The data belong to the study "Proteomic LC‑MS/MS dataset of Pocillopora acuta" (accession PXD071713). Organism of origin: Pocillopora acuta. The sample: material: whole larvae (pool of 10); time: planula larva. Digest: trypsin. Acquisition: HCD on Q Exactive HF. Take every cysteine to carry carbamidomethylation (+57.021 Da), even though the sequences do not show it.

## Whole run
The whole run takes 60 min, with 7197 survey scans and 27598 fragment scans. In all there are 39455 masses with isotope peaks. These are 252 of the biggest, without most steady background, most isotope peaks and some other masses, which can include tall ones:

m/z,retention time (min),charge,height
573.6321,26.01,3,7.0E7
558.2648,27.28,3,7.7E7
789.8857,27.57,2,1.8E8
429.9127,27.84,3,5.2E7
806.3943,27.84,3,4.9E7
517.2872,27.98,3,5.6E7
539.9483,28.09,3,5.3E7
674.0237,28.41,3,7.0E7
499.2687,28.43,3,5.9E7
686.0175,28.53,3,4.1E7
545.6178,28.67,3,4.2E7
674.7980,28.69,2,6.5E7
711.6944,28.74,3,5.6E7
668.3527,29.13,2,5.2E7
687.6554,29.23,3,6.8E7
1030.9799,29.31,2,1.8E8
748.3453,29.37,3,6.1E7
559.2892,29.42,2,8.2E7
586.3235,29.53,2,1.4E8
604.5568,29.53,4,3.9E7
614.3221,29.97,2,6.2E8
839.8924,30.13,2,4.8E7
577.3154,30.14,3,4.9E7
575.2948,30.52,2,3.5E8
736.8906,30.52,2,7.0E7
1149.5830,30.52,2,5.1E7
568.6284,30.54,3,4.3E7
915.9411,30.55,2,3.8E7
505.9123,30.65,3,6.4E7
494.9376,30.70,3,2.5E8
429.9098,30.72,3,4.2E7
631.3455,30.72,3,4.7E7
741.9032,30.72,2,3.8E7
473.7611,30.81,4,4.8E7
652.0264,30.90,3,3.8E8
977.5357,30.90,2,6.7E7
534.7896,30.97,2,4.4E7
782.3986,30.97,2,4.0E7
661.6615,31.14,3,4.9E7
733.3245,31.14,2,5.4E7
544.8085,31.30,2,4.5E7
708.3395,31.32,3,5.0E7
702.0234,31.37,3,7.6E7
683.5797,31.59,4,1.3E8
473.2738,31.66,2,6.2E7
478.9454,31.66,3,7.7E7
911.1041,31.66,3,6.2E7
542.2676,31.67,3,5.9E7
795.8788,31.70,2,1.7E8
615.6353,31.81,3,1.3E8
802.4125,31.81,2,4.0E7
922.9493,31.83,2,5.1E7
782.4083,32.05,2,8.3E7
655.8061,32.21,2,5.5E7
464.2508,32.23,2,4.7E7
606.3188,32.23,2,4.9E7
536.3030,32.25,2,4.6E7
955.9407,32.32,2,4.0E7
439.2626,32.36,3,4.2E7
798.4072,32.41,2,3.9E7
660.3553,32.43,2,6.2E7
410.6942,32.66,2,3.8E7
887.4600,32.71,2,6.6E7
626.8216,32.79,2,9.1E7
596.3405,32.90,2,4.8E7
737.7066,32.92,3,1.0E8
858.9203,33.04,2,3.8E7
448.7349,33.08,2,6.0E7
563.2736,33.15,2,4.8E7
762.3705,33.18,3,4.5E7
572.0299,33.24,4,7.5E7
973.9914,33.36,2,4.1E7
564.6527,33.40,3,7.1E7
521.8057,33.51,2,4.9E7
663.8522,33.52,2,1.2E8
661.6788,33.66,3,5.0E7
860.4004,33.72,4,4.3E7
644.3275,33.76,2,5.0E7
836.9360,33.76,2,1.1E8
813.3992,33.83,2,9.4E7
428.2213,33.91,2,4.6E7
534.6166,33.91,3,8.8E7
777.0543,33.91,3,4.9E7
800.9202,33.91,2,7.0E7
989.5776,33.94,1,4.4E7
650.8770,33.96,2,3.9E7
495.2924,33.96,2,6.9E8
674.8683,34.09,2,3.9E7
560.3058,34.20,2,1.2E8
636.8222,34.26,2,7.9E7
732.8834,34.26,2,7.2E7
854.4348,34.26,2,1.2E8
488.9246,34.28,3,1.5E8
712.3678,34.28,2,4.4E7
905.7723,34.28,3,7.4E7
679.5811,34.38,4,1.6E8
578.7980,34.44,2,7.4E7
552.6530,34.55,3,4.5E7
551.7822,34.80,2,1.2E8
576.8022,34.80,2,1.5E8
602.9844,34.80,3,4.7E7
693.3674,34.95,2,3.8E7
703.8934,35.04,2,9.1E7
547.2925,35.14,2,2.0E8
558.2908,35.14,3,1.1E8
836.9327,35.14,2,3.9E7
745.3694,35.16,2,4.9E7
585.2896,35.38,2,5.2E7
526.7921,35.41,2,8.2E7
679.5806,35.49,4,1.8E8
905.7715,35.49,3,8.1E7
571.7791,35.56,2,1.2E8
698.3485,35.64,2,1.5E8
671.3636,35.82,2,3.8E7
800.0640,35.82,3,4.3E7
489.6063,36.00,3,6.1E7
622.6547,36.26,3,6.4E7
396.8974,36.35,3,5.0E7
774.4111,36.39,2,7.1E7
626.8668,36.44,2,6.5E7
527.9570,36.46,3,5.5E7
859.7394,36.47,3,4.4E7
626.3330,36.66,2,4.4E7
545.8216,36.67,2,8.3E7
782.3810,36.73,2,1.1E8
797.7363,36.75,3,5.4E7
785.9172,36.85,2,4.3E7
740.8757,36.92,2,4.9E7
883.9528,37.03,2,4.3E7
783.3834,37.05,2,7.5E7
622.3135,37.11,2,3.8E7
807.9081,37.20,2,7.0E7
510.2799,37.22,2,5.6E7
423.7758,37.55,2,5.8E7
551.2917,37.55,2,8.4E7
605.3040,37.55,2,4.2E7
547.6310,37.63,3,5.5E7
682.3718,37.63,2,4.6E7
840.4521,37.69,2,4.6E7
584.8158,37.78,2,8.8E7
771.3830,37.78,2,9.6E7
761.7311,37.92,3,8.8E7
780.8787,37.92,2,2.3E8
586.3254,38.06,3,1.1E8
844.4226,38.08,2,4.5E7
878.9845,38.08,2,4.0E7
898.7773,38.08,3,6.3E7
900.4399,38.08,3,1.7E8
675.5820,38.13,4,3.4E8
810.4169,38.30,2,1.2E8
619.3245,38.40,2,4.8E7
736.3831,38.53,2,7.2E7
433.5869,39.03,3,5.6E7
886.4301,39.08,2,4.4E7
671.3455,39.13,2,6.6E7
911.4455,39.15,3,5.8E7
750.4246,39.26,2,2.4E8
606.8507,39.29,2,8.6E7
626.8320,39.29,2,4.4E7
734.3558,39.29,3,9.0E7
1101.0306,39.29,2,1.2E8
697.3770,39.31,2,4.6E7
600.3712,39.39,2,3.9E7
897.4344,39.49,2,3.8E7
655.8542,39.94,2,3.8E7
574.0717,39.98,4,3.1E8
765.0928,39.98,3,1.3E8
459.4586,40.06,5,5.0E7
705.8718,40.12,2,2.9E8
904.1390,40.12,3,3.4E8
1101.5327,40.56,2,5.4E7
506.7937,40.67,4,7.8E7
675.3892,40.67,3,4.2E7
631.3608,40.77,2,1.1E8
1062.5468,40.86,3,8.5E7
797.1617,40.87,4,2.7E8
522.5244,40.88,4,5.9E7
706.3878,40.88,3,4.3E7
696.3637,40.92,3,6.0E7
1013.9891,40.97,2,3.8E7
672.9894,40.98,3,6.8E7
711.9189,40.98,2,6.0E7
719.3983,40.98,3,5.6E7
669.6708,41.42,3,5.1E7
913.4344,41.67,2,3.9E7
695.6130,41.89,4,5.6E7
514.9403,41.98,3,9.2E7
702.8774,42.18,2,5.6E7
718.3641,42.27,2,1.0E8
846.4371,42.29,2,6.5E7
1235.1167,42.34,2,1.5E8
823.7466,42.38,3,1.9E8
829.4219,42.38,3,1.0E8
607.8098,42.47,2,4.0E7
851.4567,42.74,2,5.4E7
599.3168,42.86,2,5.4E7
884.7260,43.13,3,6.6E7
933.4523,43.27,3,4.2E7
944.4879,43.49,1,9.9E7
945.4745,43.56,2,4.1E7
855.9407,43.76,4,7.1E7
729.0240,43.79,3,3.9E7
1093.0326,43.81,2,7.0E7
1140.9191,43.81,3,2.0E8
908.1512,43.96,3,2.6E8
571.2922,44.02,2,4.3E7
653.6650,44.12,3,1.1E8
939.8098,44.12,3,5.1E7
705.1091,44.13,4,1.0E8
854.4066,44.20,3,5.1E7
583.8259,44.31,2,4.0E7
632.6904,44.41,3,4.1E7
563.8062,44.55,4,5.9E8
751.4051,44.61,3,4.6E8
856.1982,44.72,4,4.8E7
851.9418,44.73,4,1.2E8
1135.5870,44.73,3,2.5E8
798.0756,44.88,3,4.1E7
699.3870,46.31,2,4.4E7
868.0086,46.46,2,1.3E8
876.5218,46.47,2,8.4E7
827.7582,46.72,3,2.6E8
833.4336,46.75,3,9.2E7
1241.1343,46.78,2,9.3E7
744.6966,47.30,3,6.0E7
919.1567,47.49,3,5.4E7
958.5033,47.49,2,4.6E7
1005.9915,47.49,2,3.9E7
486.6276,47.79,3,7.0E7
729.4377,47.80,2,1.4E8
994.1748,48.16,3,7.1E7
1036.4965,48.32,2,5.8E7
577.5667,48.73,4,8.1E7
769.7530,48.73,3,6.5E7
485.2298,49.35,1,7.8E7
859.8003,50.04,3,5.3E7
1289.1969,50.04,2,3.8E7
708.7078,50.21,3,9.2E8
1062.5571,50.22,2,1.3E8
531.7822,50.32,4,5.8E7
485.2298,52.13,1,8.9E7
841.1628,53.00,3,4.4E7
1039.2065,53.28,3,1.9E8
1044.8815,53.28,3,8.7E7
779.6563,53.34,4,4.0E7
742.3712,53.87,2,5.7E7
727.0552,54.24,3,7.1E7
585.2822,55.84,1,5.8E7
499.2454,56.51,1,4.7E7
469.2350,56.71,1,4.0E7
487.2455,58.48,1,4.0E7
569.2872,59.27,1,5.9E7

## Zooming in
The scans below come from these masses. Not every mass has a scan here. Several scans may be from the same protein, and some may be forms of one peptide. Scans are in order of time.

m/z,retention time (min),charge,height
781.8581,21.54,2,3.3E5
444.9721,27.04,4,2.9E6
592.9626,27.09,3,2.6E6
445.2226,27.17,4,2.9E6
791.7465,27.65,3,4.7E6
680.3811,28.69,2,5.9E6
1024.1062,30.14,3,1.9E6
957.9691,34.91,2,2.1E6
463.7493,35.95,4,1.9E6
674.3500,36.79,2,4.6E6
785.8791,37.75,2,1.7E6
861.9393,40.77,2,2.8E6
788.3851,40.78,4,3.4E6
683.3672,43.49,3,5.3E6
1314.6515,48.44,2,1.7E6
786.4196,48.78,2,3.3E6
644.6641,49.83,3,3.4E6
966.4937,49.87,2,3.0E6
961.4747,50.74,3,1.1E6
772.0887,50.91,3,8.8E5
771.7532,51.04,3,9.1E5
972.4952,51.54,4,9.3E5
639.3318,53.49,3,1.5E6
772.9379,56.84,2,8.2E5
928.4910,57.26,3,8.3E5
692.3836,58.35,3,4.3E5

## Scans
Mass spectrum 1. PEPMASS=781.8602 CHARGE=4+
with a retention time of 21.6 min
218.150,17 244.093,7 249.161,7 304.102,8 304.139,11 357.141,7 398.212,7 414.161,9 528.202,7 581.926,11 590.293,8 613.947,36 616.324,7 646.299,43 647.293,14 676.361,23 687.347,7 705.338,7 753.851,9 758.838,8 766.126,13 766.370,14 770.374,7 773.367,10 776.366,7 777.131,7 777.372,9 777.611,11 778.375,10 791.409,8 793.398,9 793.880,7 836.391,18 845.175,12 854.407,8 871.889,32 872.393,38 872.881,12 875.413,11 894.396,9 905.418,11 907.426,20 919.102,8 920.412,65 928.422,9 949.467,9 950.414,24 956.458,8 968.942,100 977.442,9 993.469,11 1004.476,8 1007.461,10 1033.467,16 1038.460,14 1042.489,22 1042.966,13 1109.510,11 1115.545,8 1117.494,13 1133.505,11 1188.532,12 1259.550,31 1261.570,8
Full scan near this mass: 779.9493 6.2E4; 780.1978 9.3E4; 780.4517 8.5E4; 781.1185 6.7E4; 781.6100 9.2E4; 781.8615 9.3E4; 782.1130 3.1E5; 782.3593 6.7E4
Peak annotations: 218.150: y2+, 676.361: y8+, 836.391: y9+, 907.426: y10+, 1038.460: y11+, 1109.510: y12+, 854.407: y18++, 950.414: b18++, 1042.489: b20++, 1033.467: b20-H2O++
Peptide matches:
#1 MGTLQHSSSSERP[Oxidation]GQGENLAMACGSGGLSAK picked at isotope +3 (confidence 55%)
#2 M[Oxidation]GTLQHSSSSERPGQGENLAMACGSGGLSAK picked at isotope +3 (confidence 30%)
The doubt is over which residue is modified.
Source protein: SCP domain-containing protein (pdam_00015551, A0A3M6UHR5, Pocillopora damicornis)

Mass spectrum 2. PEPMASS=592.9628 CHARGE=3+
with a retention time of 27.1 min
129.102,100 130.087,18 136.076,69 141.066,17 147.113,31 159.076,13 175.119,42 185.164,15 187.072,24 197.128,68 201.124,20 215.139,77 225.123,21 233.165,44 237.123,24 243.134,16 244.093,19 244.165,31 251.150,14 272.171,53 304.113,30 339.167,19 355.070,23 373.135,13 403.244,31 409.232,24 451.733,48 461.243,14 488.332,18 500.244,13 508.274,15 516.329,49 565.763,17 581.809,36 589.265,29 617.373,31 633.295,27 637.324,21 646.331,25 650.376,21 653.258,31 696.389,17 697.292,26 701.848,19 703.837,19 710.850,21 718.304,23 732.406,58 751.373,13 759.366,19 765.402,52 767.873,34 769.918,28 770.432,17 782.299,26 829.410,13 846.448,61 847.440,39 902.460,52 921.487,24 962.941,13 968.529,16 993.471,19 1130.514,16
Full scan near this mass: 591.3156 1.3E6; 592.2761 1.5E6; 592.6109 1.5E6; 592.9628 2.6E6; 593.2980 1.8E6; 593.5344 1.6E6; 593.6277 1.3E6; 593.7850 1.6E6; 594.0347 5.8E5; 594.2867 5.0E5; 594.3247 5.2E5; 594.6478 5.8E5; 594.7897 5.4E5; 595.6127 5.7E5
Peak annotations: 175.119: y1+, 272.171: y2+, 409.232: y3+, 650.376: y5+, 765.402: y6+, 902.460: y7+, 451.733: y7++, 508.274: y8++, 581.809: y9++, 646.331: y10++, 710.850: y11++, 767.873: y12++, 243.134: b2+, 637.324: y10-H2O++, 701.848: y11-H2O++, 759.366: y12-NH3++, 225.123: b2-H2O+, 339.167: b3-H2O+, 215.139: a2+, 373.135: NEE internal
Peptide matches:
#1 ELNEEFLHDQLHPR (confidence 99%)
Source protein: Twinfilin (PMEA_00027848, A0AAU9XQY0, Pocillopora meandrina)

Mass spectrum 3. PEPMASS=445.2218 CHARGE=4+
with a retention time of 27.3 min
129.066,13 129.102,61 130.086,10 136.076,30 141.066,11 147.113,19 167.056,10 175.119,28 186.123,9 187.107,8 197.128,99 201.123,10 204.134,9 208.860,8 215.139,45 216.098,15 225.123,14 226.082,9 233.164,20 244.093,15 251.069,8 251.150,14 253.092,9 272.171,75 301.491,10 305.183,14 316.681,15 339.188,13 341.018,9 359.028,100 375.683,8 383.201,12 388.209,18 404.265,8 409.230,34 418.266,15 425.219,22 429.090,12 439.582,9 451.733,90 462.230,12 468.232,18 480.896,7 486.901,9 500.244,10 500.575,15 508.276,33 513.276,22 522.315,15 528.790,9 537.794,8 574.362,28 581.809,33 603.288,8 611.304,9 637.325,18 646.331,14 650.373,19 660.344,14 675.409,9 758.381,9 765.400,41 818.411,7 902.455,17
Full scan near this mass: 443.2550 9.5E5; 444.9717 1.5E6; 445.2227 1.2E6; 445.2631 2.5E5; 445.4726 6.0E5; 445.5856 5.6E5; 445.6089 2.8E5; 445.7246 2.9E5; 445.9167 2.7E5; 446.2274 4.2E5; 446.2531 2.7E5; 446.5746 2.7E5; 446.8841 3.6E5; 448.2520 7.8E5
Peak annotations: 175.119: y1+, 272.171: y2+, 409.230: y3+, 522.315: y4+, 650.373: y5+, 765.400: y6+, 383.201: y6++, 902.455: y7+, 451.733: y7++, 301.491: y7+++, 508.276: y8++, 339.188: y8+++, 581.809: y9++, 388.209: y9+++, 646.331: y10++, 637.325: y10-H2O++, 225.123: b2-H2O+, 215.139: a2+, 216.098: NE-CO internal, 226.082: NE-H2O internal, 244.093: NE internal, 251.150: LH internal, 253.092: HD internal
Peptide matches:
#1 ELNEEFLHDQLHPR picked at isotope +1 (confidence 95%)
Source protein: Twinfilin (PMEA_00027848, A0AAU9XQY0, Pocillopora meandrina)

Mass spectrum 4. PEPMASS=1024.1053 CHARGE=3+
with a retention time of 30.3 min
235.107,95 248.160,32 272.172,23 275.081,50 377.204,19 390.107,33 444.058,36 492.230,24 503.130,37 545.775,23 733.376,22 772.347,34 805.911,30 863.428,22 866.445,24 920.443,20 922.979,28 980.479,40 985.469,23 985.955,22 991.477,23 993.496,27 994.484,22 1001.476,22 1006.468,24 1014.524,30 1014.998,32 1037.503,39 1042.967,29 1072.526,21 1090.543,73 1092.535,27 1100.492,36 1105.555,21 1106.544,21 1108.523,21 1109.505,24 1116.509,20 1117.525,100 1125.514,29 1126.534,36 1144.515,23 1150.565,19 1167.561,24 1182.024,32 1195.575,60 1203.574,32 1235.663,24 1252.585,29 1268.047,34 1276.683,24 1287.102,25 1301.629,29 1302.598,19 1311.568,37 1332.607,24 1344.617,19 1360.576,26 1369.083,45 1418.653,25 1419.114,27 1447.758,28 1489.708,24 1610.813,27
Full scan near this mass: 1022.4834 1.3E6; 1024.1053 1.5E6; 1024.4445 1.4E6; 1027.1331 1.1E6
Peak annotations: 1235.663: y10+, 1447.758: y12+, 1610.813: y13+, 805.911: y13++, 863.428: y14++, 985.469: y16++, 1042.967: y17++, 1100.492: y18++, 1182.024: y19++, 1268.047: y21++, 1311.568: y22++, 1369.083: y23++, 235.107: b2+, 1105.555: y9-NH3+, 1360.576: y23-NH3++
Peptide matches:
#1 SFVDSGDYDDEDDYPDLNDRLEGYKK (confidence 90%)
Source protein: EF-hand domain-containing protein (PMEA_00022043, A0AAU9VSZ1, Pocillopora meandrina)

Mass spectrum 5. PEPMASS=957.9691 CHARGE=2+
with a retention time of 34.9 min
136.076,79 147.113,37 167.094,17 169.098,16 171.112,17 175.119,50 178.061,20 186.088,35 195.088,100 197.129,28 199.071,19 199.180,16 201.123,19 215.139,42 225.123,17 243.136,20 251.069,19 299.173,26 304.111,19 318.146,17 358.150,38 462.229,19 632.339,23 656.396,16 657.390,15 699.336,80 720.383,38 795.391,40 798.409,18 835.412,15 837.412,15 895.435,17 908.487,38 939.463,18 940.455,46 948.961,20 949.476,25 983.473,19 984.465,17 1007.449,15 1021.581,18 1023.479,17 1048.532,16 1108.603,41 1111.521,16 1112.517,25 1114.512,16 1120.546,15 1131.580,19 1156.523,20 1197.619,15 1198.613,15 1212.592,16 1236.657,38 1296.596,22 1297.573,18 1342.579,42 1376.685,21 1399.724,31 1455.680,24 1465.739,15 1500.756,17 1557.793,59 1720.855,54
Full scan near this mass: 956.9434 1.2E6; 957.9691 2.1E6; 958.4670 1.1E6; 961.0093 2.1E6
Peak annotations: 175.119: y1+, 462.229: y4+, 632.339: y6+, 795.391: y7+, 908.487: y8+, 1021.581: y9+, 1108.603: y10+, 1236.657: y11+, 1399.724: y12+, 1500.756: y13+, 1557.793: y14+, 1720.855: y15+, 195.088: b2+, 358.150: b3+, 1007.449: b9+, 1120.546: b10+, 167.094: a2+, 948.961: p-H2O++, 171.112: GI internal, 201.123: SI internal, 136.076: Y immonium
Peptide matches:
#1 GHYGTYQSIIYGIASER (confidence 99%)
Source protein: Saccharopine dehydrogenase NADP binding domain-containing protein (pdam_00021490, A0A3M6TCA4, Pocillopora damicornis)

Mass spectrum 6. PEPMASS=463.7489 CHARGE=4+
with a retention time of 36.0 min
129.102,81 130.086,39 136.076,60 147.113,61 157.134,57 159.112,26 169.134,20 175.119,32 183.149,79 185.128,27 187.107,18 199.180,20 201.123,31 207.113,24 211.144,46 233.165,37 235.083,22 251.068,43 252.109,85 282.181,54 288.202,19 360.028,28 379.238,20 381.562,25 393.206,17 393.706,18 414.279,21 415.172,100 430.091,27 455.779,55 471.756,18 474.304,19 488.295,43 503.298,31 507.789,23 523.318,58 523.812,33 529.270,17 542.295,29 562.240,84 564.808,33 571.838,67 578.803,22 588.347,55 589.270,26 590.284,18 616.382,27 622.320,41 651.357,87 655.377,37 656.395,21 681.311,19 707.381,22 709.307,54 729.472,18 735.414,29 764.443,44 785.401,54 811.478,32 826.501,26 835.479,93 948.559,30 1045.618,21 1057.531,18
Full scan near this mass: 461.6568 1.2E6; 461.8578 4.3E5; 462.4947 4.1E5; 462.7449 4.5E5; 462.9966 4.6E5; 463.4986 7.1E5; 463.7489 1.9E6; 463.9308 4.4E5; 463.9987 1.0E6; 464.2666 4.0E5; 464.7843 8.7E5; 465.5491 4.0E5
Peak annotations: 147.113: y1+, 488.295: y4+, 651.357: y5+, 764.443: y6+, 835.479: y7+, 948.559: y8+, 1045.618: y9+, 523.318: y9++, 571.838: y10++, 381.562: y10+++, 252.109: b2+, 415.172: b3+, 562.240: b4+, 709.307: b5+, 129.102: y1-H2O+, 130.086: y1-NH3+, 235.083: b2-NH3+, 681.311: a5+, 282.181: PLA internal, 655.377: PPLAIY internal, 136.076: Y immonium
Peptide matches:
#1 NHYFFPPLAIYANRK picked at isotope +1 (confidence 99%)
Source protein: PROP1-like PPR domain-containing protein (PMEA_00026803, A0AAU9XN12, Pocillopora meandrina)

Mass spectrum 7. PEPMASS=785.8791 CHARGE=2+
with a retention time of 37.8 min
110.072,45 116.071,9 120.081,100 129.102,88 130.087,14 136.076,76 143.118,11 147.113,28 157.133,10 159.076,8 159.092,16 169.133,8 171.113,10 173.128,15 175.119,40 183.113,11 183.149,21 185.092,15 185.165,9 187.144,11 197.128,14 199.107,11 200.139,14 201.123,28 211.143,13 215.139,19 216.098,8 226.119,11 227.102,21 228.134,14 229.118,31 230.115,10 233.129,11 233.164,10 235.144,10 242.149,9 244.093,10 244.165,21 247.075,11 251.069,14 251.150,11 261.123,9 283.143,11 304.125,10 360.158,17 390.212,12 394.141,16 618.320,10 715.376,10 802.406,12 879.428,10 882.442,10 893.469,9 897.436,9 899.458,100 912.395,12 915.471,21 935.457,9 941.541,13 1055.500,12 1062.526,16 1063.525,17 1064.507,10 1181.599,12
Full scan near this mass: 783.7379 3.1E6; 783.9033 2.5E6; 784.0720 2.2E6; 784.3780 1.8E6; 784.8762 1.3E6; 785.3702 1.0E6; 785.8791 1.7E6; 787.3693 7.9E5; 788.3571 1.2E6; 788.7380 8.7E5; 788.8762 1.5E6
Peak annotations: 175.119: y1+, 390.212: y3+, 618.320: y5+, 715.376: y6+, 802.406: y7+, 899.458: y8+, 1062.526: y9+, 229.118: b2+, 360.158: b3+, 1064.507: b9+, 201.123: a2+, 394.141: DMF internal, 120.081: F immonium, 136.076: Y immonium, 1063.525: y9+ iso1
Peptide matches:
#1 IDMFYPSPLDNTR picked at isotope +2 (confidence 99%)
Source protein: Sortilin-related receptor (pdam_00006298, A0A3M6UTF7, Pocillopora damicornis)

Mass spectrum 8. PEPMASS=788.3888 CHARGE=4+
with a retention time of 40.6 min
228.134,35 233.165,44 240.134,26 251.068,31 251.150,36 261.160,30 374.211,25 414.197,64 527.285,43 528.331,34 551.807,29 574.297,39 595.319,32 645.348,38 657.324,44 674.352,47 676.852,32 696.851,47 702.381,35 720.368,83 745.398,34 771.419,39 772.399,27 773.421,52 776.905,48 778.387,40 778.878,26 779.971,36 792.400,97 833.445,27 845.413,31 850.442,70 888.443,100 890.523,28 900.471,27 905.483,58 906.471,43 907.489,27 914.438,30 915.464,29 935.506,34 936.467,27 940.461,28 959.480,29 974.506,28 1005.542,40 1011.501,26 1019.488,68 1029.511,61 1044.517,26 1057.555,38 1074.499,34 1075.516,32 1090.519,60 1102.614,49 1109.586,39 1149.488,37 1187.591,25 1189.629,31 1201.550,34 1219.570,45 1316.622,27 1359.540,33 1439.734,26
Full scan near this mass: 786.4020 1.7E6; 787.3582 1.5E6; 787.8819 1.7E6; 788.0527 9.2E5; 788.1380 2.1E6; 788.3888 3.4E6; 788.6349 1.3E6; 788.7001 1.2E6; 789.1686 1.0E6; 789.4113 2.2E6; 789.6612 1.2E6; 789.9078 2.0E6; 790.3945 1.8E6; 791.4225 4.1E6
Peak annotations: 528.331: y4+, 890.523: y7+, 1005.542: y8+, 1102.614: y9+, 551.807: y9++, 1189.629: y10+, 595.319: y10++, 676.852: y11++, 1439.734: y12+, 720.368: y12++, 776.905: y13++, 850.442: y14++, 1149.488: b10+
Peptide matches:
#1 LDSQNNQGYEWLFISYSPDFSKPQRK picked at isotope +3 (confidence 85%)
Source protein: a variant or close relative of Twinfilin (PMEA_00027848, A0AAU9XQY0, Pocillopora meandrina)

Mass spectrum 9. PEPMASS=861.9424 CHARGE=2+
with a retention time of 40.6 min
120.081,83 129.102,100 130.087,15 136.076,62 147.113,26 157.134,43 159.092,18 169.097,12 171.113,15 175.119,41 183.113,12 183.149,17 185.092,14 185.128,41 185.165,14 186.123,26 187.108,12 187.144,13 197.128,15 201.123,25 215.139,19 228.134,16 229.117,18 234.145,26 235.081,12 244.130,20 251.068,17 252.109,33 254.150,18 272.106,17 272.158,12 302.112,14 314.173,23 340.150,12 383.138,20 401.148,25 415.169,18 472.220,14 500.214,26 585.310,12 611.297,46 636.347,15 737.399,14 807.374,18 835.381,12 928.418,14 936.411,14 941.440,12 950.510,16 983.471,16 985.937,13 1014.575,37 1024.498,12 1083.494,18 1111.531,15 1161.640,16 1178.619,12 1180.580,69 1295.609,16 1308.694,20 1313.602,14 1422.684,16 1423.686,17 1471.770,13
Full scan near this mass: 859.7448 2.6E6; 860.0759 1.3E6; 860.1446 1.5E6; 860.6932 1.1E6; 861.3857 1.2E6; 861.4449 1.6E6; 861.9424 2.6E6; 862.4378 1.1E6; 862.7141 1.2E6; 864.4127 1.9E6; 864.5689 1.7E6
Peak annotations: 175.119: y1+, 636.347: y5+, 1014.575: y9+, 1161.640: y10+, 1308.694: y11+, 1471.770: y12+, 252.109: b2+, 415.169: b3+, 235.081: b2-NH3+, 120.081: F immonium, 136.076: Y immonium
Peptide matches:
#1 NHYFFPPLAIYANR (confidence 90%)
Source protein: PROP1-like PPR domain-containing protein (PMEA_00026803, A0AAU9XN12, Pocillopora meandrina)
Likely also present: AIELDPTNMSFLTNR (2+, m/z 861.43): 185.128: b2+, 314.173: b3+, 737.399: y6+, 1180.580: y10+, 1295.609: y11+

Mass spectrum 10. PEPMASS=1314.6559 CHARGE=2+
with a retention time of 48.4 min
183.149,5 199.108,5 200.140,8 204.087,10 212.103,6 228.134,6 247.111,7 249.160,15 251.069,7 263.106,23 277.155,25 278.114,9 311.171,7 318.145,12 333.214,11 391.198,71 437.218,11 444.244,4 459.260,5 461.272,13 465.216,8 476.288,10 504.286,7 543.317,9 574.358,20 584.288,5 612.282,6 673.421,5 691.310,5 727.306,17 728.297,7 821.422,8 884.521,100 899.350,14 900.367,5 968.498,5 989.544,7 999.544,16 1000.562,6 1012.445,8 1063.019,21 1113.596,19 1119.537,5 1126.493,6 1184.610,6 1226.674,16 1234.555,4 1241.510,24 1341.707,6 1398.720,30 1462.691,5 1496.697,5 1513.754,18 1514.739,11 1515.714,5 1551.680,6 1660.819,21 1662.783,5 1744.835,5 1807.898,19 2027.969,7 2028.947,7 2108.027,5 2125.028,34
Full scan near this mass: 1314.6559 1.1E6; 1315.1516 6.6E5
Peak annotations: 333.214: y3+, 461.272: y4+, 574.358: y5+, 673.421: y6+, 884.521: y8+, 999.544: y9+, 1113.596: y10+, 1226.674: y11+, 1341.707: y12+, 1398.720: y13+, 1513.754: y14+, 1660.819: y15+, 1807.898: y16+, 2027.969: y18+, 2125.028: y19+, 1063.019: y19++, 228.134: b2+, 391.198: b3+, 504.286: b4+, 821.422: b7+, 968.498: b8+, 1515.714: b13+, 444.244: y4-NH3+, 2108.027: y19-NH3+, 200.140: a2+, 476.288: a4+, 212.103: PN internal, 249.160: YL-CO internal, 277.155: YL internal, 278.114: NY internal, 311.171: PNV internal, 318.145: PGY internal, 465.216: PGYF internal, 612.282: PGYFF internal, 727.306: PGYFFD internal
Peptide matches:
#1 LNYLPGYFFDGDINDPNVLQSVK (confidence 75%)

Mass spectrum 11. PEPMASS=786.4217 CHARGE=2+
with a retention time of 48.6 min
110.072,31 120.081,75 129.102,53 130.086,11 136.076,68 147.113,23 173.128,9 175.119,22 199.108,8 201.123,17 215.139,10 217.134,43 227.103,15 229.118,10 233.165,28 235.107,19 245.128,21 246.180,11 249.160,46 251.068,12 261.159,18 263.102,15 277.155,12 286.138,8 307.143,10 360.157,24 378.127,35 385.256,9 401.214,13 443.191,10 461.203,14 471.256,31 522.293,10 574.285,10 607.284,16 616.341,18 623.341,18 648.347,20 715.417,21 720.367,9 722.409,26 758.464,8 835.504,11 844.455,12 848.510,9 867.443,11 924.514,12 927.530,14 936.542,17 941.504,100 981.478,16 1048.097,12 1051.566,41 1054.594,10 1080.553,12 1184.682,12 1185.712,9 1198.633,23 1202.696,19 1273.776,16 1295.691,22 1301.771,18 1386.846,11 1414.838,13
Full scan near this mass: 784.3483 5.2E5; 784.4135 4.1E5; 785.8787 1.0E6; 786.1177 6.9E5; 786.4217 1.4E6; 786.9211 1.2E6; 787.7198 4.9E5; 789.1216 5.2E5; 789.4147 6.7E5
Peak annotations: 147.113: y1+, 246.180: y2+, 522.293: y4+, 623.341: y5+, 722.409: y6+, 936.542: y8+, 1051.566: y9+, 1198.633: y10+, 1295.691: y11+, 648.347: y11++, 277.155: b2+, 129.102: y1-H2O+, 130.086: y1-NH3+, 249.160: a2+, 360.157: PFD internal, 461.203: PFDT internal, 574.285: PFDTI internal, 120.081: F immonium, 136.076: Y immonium
Peptide matches:
#1 YLPFDTIVTFEVK (confidence 99%)
Source protein: Sortilin-related receptor (pdam_00006298, A0A3M6UTF7, Pocillopora damicornis)

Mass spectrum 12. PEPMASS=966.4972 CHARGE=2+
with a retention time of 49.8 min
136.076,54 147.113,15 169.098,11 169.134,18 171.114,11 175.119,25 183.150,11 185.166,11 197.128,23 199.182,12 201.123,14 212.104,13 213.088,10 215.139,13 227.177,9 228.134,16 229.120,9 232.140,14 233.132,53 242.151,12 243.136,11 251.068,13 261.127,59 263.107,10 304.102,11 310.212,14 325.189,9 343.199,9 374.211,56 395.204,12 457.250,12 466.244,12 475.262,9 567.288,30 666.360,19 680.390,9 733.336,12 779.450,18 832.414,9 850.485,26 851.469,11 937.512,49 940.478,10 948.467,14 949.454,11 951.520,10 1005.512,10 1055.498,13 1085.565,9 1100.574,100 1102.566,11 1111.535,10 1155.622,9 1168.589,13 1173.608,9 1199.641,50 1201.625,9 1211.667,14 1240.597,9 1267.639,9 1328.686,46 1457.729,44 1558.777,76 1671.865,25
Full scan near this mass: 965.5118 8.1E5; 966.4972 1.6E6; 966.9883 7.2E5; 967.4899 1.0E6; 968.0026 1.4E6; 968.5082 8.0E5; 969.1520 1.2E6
Peak annotations: 175.119: y1+, 232.140: y2+, 395.204: y3+, 466.244: y4+, 567.288: y5+, 666.360: y6+, 779.450: y7+, 850.485: y8+, 937.512: y9+, 1100.574: y10+, 1199.641: y11+, 1328.686: y12+, 1457.729: y13+, 1558.777: y14+, 1671.865: y15+, 261.127: b2+, 374.211: b3+, 475.262: b4+, 832.414: b7+, 197.128: b2-CH4SO+, 310.212: b3-CH4SO+, 457.250: b4-H2O+, 233.132: a2+, 199.182: LL-CO internal, 201.123: VT internal, 215.139: LT internal, 227.177: LL internal, 229.120: EV internal, 136.076: Y immonium
Peptide matches:
#1 M[Oxidation]LLTEEVYSALVTAYGR (confidence 99%)
Source protein: PROP1-like PPR domain-containing protein (PMEA_00026803, A0AAU9XN12, Pocillopora meandrina)

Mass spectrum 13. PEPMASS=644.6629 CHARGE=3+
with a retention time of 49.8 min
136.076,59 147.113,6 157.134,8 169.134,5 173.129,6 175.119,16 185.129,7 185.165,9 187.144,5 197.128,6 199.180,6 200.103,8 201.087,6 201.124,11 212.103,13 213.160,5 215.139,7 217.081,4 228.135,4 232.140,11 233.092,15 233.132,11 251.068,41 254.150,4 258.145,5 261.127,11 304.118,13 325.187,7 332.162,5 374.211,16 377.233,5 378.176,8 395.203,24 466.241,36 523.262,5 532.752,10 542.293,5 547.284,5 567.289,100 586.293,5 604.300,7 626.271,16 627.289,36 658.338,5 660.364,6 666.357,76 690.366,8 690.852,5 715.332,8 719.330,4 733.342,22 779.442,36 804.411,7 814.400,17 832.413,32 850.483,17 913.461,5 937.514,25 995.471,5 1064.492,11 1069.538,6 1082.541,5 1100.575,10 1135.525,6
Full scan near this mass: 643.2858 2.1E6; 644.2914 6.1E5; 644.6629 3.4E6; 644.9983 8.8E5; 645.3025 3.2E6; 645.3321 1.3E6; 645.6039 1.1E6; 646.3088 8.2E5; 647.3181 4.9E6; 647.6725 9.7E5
Same neutral mass as scan 12, in a different charge state and at about the same time. Shared peaks include that scan's y3+, y4+, y5+, y6+, y7+, y8+, y9+ and y10+.
Peak annotations: 175.119: y1+, 232.140: y2+, 395.203: y3+, 466.241: y4+, 567.289: y5+, 666.357: y6+, 779.442: y7+, 850.483: y8+, 937.514: y9+, 1100.575: y10+, 261.127: b2+, 374.211: b3+, 604.300: b5+, 733.342: b6+, 832.413: b7+, 995.471: b8+, 378.176: y3-NH3+, 197.128: b2-CH4SO+, 586.293: b5-H2O+, 715.332: b6-H2O+, 814.400: b7-H2O+, 1064.492: b9-H2O+, 1135.525: b10-H2O+, 233.132: a2+, 157.134: AL-CO internal, 173.129: VT-CO internal, 185.129: AL internal, 185.165: LV-CO internal, 187.144: LT-CO internal, 201.124: VT internal, 213.160: LV internal, 215.139: LT internal, 136.076: Y immonium
Peptide matches:
#1 M[Oxidation]LLTEEVYSALVTAYGR (confidence 99%)
Source protein: PROP1-like PPR domain-containing protein (PMEA_00026803, A0AAU9XN12, Pocillopora meandrina)

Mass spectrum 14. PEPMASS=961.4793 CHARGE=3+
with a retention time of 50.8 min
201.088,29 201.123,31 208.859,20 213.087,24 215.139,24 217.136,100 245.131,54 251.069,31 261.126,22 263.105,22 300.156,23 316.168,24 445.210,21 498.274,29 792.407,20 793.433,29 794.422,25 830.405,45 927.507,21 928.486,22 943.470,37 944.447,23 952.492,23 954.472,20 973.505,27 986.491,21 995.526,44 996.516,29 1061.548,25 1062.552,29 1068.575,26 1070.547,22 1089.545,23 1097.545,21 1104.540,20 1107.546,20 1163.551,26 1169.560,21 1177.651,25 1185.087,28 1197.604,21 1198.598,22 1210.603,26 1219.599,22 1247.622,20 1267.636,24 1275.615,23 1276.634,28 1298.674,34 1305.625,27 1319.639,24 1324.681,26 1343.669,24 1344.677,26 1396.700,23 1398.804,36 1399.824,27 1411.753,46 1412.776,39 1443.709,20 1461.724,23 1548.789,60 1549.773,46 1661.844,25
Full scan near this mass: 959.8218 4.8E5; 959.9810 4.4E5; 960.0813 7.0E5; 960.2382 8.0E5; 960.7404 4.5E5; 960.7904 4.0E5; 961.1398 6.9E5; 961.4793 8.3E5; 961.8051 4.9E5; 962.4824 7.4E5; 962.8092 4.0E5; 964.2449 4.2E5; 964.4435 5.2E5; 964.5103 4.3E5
Peak annotations: 1068.575: y9+, 1298.674: y11+, 1461.724: y12+, 1548.789: y13+, 1661.844: y14+, 1061.548: y19++, 1169.560: y21++, 245.131: b2+, 316.168: b3+, 445.210: b4+, 1443.709: y12-H2O+, 1210.603: y22-NH3++, 217.136: a2+, 300.156: AEV internal
Peptide matches:
#1 MIAEVDTTNSGTISYTEFLTMMLGKK picked at isotope +1 (confidence 85%)
Source protein: EF-hand domain-containing protein (PMEA_00022043, A0AAU9VSZ1, Pocillopora meandrina)

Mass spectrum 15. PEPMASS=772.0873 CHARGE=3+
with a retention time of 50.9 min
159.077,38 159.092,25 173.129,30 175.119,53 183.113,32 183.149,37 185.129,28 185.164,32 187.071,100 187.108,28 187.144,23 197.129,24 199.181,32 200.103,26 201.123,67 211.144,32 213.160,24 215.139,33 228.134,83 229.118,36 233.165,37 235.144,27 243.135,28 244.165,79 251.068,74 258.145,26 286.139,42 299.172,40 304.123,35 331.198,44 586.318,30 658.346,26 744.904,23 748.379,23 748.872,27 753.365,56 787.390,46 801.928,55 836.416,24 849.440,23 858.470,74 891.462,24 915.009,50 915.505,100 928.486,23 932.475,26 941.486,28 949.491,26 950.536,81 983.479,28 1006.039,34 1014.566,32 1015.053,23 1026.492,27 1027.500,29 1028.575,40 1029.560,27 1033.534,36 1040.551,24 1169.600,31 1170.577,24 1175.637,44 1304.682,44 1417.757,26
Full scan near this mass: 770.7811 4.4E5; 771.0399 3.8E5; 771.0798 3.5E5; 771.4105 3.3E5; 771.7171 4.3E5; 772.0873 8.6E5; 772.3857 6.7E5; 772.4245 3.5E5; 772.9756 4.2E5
Peak annotations: 244.165: y2+, 331.198: y3+, 658.346: y6+, 787.390: y7+, 1028.575: y9+, 1175.637: y10+, 1304.682: y11+, 1417.757: y12+, 744.904: y13++, 801.928: y14++, 858.470: y15++, 915.009: y16++, 950.536: y17++, 1014.566: y18++, 187.071: b2+, 286.139: b3+, 1006.039: y18-NH3++, 159.077: a2+, 258.145: a3+, 185.129: AL internal, 187.108: VS internal, 200.103: QA internal, 201.123: EV-CO internal, 215.139: IE-CO internal, 228.134: VQ internal, 229.118: EV internal, 243.135: IE internal, 299.172: VQA internal, 915.505: y16++ iso1
Peptide matches:
#1 GEVQALLNAIEFLKENNVSPK picked at isotope +1 (confidence 98%)
Source protein: PROP1-like PPR domain-containing protein (PMEA_00026803, A0AAU9XN12, Pocillopora meandrina)

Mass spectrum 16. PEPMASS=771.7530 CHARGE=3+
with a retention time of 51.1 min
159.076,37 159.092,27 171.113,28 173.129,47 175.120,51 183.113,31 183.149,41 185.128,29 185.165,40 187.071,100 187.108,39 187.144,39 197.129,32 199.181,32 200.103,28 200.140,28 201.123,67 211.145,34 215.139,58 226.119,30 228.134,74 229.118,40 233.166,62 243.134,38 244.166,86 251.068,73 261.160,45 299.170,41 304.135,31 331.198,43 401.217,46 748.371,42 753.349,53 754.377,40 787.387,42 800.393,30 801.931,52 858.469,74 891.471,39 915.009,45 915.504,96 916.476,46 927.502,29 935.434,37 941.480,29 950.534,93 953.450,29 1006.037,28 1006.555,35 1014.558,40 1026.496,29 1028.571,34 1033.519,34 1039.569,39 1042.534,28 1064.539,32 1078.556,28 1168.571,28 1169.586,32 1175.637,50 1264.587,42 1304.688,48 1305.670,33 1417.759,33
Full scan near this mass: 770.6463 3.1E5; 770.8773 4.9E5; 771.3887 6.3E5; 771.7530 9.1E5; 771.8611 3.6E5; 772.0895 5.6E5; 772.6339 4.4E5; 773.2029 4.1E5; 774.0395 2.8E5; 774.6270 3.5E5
Peak annotations: 244.166: y2+, 331.198: y3+, 787.387: y7+, 915.504: y8+, 1028.571: y9+, 1175.637: y10+, 1304.688: y11+, 1417.759: y12+, 801.931: y14++, 858.469: y15++, 915.009: y16++, 950.534: y17++, 1014.558: y18++, 187.071: b2+, 1006.037: y18-NH3++, 159.076: a2+, 299.170: VQA internal
Peptide matches:
#1 GEVQALLNAIEFLKENNVSPK (confidence 99%)
Source protein: PROP1-like PPR domain-containing protein (PMEA_00026803, A0AAU9XN12, Pocillopora meandrina)

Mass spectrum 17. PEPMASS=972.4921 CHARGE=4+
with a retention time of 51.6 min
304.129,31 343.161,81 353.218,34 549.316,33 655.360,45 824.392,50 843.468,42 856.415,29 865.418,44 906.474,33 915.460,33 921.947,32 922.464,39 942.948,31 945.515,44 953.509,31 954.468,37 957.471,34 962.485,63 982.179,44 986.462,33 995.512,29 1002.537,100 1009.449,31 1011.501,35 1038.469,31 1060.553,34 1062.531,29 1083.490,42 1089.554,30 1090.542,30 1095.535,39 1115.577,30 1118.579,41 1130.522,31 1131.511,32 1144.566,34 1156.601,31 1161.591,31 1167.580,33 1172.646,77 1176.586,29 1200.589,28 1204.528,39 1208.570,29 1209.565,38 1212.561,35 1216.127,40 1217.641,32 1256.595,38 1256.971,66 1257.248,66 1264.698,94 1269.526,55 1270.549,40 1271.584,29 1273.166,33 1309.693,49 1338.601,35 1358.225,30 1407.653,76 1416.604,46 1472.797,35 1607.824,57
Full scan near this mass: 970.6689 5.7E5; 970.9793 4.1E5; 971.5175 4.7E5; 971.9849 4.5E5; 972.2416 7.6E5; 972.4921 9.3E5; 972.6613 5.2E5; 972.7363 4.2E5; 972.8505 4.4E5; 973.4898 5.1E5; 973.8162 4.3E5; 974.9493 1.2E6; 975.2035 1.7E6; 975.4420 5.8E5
Peak annotations: 549.316: y4+, 945.515: y8+, 1002.537: y9+, 1172.646: y11+, 1309.693: y12+, 655.360: y12++, 1264.698: y23++, 843.468: y23+++, 343.161: b4+, 1038.469: b10-H2O+
Peptide matches:
#1 GVADIEDEINDGEPAQIDHLVFVVHGIGPIADLNFR picked at isotope +2 (confidence 50%)
#2 GVADIEDEIN[Deamidated]DGEPAQIDHLVFVVHGIGPIADLNFR picked at isotope +1 (confidence 10%)
The extra dalton could be deamidation or an isotope peak.
Source protein: DDHD domain-containing protein (pdam_00003541, A0A3M6V6I8, Pocillopora damicornis), if the peptide is right

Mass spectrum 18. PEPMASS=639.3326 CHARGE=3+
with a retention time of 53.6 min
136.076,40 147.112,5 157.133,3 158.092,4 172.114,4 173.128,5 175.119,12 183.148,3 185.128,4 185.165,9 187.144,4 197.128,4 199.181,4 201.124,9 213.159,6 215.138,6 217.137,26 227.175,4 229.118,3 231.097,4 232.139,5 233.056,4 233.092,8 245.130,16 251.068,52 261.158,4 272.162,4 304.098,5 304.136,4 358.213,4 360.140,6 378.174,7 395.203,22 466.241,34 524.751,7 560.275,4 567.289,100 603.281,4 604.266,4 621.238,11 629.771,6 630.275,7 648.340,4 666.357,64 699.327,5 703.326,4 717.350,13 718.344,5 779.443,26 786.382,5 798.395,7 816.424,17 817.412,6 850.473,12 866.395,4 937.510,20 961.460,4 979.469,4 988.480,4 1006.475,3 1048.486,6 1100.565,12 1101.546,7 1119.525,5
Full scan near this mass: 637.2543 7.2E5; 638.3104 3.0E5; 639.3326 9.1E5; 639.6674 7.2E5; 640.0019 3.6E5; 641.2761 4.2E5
Against scan 13, the neutral mass is about 15.99 Da lighter. Shared peaks include scan 13's y3+, y4+, y5+, y6+, y7+, y8+, y9+ and y10+. Moved by the same mass: scan 13's b2+ to 245.130, b3+ to 358.213, b6+ to 717.350, b7+ to 816.424, b8+ to 979.469.
Peak annotations: 175.119: y1+, 232.139: y2+, 395.203: y3+, 466.241: y4+, 567.289: y5+, 666.357: y6+, 779.443: y7+, 850.473: y8+, 937.510: y9+, 1100.565: y10+, 245.130: b2+, 358.213: b3+, 717.350: b6+, 816.424: b7+, 979.469: b8+, 158.092: y1-NH3+, 378.174: y3-NH3+, 648.340: y6-H2O+, 699.327: b6-H2O+, 798.395: b7-H2O+, 961.460: b8-H2O+, 1048.486: b9-H2O+, 1119.525: b10-H2O+, 217.137: a2+, 157.133: AL-CO internal, 173.128: VT-CO internal, 185.128: AL internal, 185.165: LV-CO internal, 187.144: LT-CO internal, 197.128: LT-H2O internal, 199.181: LL-CO internal, 201.124: VT internal, 213.159: LV internal, 215.138: LT internal, 227.175: LL internal, 229.118: EV internal, 231.097: TE internal, 272.162: SAL internal, 360.140: TEE internal, 136.076: Y immonium
Peptide matches:
#1 MLLTEEVYSALVTAYGR (confidence 99%)
Source protein: PROP1-like PPR domain-containing protein (PMEA_00026803, A0AAU9XN12, Pocillopora meandrina)

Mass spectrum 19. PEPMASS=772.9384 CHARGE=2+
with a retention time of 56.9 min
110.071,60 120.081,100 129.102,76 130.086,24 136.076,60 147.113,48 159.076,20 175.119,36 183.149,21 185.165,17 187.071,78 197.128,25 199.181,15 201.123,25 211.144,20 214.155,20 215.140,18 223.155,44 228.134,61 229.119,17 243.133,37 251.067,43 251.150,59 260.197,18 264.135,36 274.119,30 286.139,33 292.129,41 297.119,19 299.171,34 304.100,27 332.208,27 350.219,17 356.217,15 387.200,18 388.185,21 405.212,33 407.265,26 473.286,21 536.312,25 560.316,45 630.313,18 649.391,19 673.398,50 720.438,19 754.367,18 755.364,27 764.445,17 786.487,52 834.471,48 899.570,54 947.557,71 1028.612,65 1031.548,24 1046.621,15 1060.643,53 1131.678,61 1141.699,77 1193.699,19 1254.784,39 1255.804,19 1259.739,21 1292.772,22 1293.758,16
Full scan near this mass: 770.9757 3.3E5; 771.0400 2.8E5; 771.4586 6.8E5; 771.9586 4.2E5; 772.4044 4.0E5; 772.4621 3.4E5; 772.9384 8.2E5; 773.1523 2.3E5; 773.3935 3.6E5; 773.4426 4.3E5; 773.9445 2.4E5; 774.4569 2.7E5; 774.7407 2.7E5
Against scan 16, this peptide measures about 768.37 Da lighter. Shared peaks include scan 16's b2+. Moved by the same mass: scan 16's y9+ to 260.197 (y2+ here), y10+ to 407.265 (y3+ here), y11+ to 536.312 (y4+ here), y12+ to 649.391 (y5+ here).
Peak annotations: 147.113: y1+, 260.197: y2+, 407.265: y3+, 536.312: y4+, 649.391: y5+, 834.471: y7+, 947.557: y8+, 1060.643: y9+, 1131.678: y10+, 1259.739: y11+, 187.071: b2+, 286.139: b3+, 129.102: y1-H2O+, 130.086: y1-NH3+, 159.076: a2+, 299.171: VQA internal, 120.081: F immonium
Peptide matches:
#1 GEVQALLNAIEFLK (confidence 99%)
Source protein: PROP1-like PPR domain-containing protein (PMEA_00026803, A0AAU9XN12, Pocillopora meandrina)

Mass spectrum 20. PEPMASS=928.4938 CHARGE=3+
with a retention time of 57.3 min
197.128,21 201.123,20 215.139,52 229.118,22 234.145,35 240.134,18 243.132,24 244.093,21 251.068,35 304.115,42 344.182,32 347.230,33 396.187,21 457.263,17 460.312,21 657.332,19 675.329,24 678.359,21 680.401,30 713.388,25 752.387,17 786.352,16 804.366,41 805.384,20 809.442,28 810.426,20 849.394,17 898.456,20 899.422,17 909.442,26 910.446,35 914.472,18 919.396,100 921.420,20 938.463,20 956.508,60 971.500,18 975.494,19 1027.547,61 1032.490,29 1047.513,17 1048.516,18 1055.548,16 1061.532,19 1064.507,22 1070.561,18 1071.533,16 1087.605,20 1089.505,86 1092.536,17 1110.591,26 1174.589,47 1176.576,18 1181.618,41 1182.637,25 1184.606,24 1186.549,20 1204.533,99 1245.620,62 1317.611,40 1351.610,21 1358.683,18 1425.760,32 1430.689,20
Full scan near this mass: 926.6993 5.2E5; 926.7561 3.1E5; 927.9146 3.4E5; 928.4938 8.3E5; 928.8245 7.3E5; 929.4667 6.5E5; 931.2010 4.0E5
Peak annotations: 234.145: y2+, 347.230: y3+, 460.312: y4+, 680.401: y6+, 809.442: y7+, 956.508: y8+, 1027.547: y9+, 1174.589: y10+, 1245.620: y11+, 1358.683: y12+, 215.139: b2+, 344.182: b3+, 457.263: b4+, 914.472: b8+, 971.500: b9+, 1070.561: b10+, 1184.606: b11+, 1425.760: b14+, 713.388: b14++, 1181.618: y11-CH4SO+, 898.456: y17-NH3++, 1055.548: y20-NH3++, 197.128: b2-H2O+
Peptide matches:
#1 TIELAEKEGVNLGAIAM[Oxidation]AFEGYILSK (confidence 99%)
Source protein: PROP1-like PPR domain-containing protein (PMEA_00026803, A0AAU9XN12, Pocillopora meandrina)

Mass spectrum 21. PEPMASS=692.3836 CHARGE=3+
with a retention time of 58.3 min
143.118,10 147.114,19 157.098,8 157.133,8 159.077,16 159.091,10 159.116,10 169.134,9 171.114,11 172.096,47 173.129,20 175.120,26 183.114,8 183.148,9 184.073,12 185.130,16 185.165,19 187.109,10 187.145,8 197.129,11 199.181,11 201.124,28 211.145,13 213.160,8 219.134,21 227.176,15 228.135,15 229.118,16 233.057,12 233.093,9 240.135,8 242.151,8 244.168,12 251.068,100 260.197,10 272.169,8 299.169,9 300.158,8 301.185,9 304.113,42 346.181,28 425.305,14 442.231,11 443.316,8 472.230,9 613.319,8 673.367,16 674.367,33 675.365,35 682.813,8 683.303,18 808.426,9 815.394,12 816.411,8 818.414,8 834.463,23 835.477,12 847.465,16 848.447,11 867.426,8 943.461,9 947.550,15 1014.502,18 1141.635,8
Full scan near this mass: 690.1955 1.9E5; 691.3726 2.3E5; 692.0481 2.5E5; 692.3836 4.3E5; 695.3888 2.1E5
Peak annotations: 147.114: y1+, 260.197: y2+, 834.463: y7+, 947.550: y8+, 159.077: b2+, 815.394: b8+, 943.461: b9+, 472.230: b9++, 1014.502: b10+, 159.091: W immonium
Peptide matches:
#1 SAGWKGEVQALLNAIEFLK picked at isotope +1 (confidence 90%)
Source protein: PROP1-like PPR domain-containing protein (PMEA_00026803, A0AAU9XN12, Pocillopora meandrina)

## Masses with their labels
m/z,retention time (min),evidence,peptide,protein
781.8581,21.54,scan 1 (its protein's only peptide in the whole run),MGTLQHSSSSERP[Oxidation]GQGENLAMACGSGGLSAK picked at isotope +3 (site uncertain),SCP domain-containing protein (A0A3M6UHR5) (rests on one peptide)
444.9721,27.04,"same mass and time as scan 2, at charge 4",ELNEEFLHDQLHPR,Twinfilin (A0AAU9XQY0)
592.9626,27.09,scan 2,ELNEEFLHDQLHPR,Twinfilin (A0AAU9XQY0)
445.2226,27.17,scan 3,ELNEEFLHDQLHPR picked at isotope +1,Twinfilin (A0AAU9XQY0)
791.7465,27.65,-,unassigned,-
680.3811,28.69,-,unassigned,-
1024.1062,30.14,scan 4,SFVDSGDYDDEDDYPDLNDRLEGYKK,EF-hand domain-containing protein (A0AAU9VSZ1)
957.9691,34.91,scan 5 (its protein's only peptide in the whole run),GHYGTYQSIIYGIASER,Saccharopine dehydrogenase NADP binding domain-containing protein (A0A3M6TCA4) (rests on one peptide)
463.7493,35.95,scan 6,NHYFFPPLAIYANRK picked at isotope +1,PROP1-like PPR domain-containing protein (A0AAU9XN12)
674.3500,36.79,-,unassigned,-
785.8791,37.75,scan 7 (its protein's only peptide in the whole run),IDMFYPSPLDNTR picked at isotope +2,Sortilin-related receptor (A0A3M6UTF7) (rests on one peptide)
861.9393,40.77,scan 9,NHYFFPPLAIYANR,PROP1-like PPR domain-containing protein (A0AAU9XN12)
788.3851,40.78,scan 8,LDSQNNQGYEWLFISYSPDFSKPQRK picked at isotope +3,a variant or close relative of Twinfilin (A0AAU9XQY0)
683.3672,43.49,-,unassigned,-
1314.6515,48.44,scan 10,LNYLPGYFFDGDINDPNVLQSVK (uncertain),-
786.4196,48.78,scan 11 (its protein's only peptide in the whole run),YLPFDTIVTFEVK,Sortilin-related receptor (A0A3M6UTF7) (rests on one peptide)
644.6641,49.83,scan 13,M[Oxidation]LLTEEVYSALVTAYGR,PROP1-like PPR domain-containing protein (A0AAU9XN12)
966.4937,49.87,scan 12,M[Oxidation]LLTEEVYSALVTAYGR,PROP1-like PPR domain-containing protein (A0AAU9XN12)
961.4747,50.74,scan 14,MIAEVDTTNSGTISYTEFLTMMLGKK picked at isotope +1,EF-hand domain-containing protein (A0AAU9VSZ1)
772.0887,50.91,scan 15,GEVQALLNAIEFLKENNVSPK picked at isotope +1,PROP1-like PPR domain-containing protein (A0AAU9XN12)
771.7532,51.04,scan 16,GEVQALLNAIEFLKENNVSPK,PROP1-like PPR domain-containing protein (A0AAU9XN12)
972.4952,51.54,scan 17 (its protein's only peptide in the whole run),GVADIEDEINDGEPAQIDHLVFVVHGIGPIADLNFR picked at isotope +2 (uncertain),"DDHD domain-containing protein (A0A3M6V6I8), if the peptide is right (rests on one peptide)"
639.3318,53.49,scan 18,MLLTEEVYSALVTAYGR,PROP1-like PPR domain-containing protein (A0AAU9XN12)
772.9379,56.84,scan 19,GEVQALLNAIEFLK,PROP1-like PPR domain-containing protein (A0AAU9XN12)
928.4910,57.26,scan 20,TIELAEKEGVNLGAIAM[Oxidation]AFEGYILSK,PROP1-like PPR domain-containing protein (A0AAU9XN12)
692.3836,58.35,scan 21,SAGWKGEVQALLNAIEFLK picked at isotope +1,PROP1-like PPR domain-containing protein (A0AAU9XN12)

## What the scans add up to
- Scans 2, 3 and 8: 2 peptides of Twinfilin (PMEA_00027848, A0AAU9XQY0, Pocillopora meandrina) or of its close relatives.
- Scans 4 and 14: 2 peptides of EF-hand domain-containing protein (PMEA_00022043, A0AAU9VSZ1, Pocillopora meandrina). These scans cover residues 22-47 and 84-109 of its 142 residues.
- Scans 6, 9, 12, 13, 15, 16, 18, 19, 20 and 21: 7 peptides of PROP1-like PPR domain-containing protein (PMEA_00026803, A0AAU9XN12, Pocillopora meandrina). These scans cover residues 236-252, 453-467, 542-567 and 963-988 of its 1097 residues.
- Scans 7 and 11: 2 peptides of Sortilin-related receptor (pdam_00006298, A0A3M6UTF7, Pocillopora damicornis). These scans cover residues 154-166 and 1757-1769 of its 2484 residues.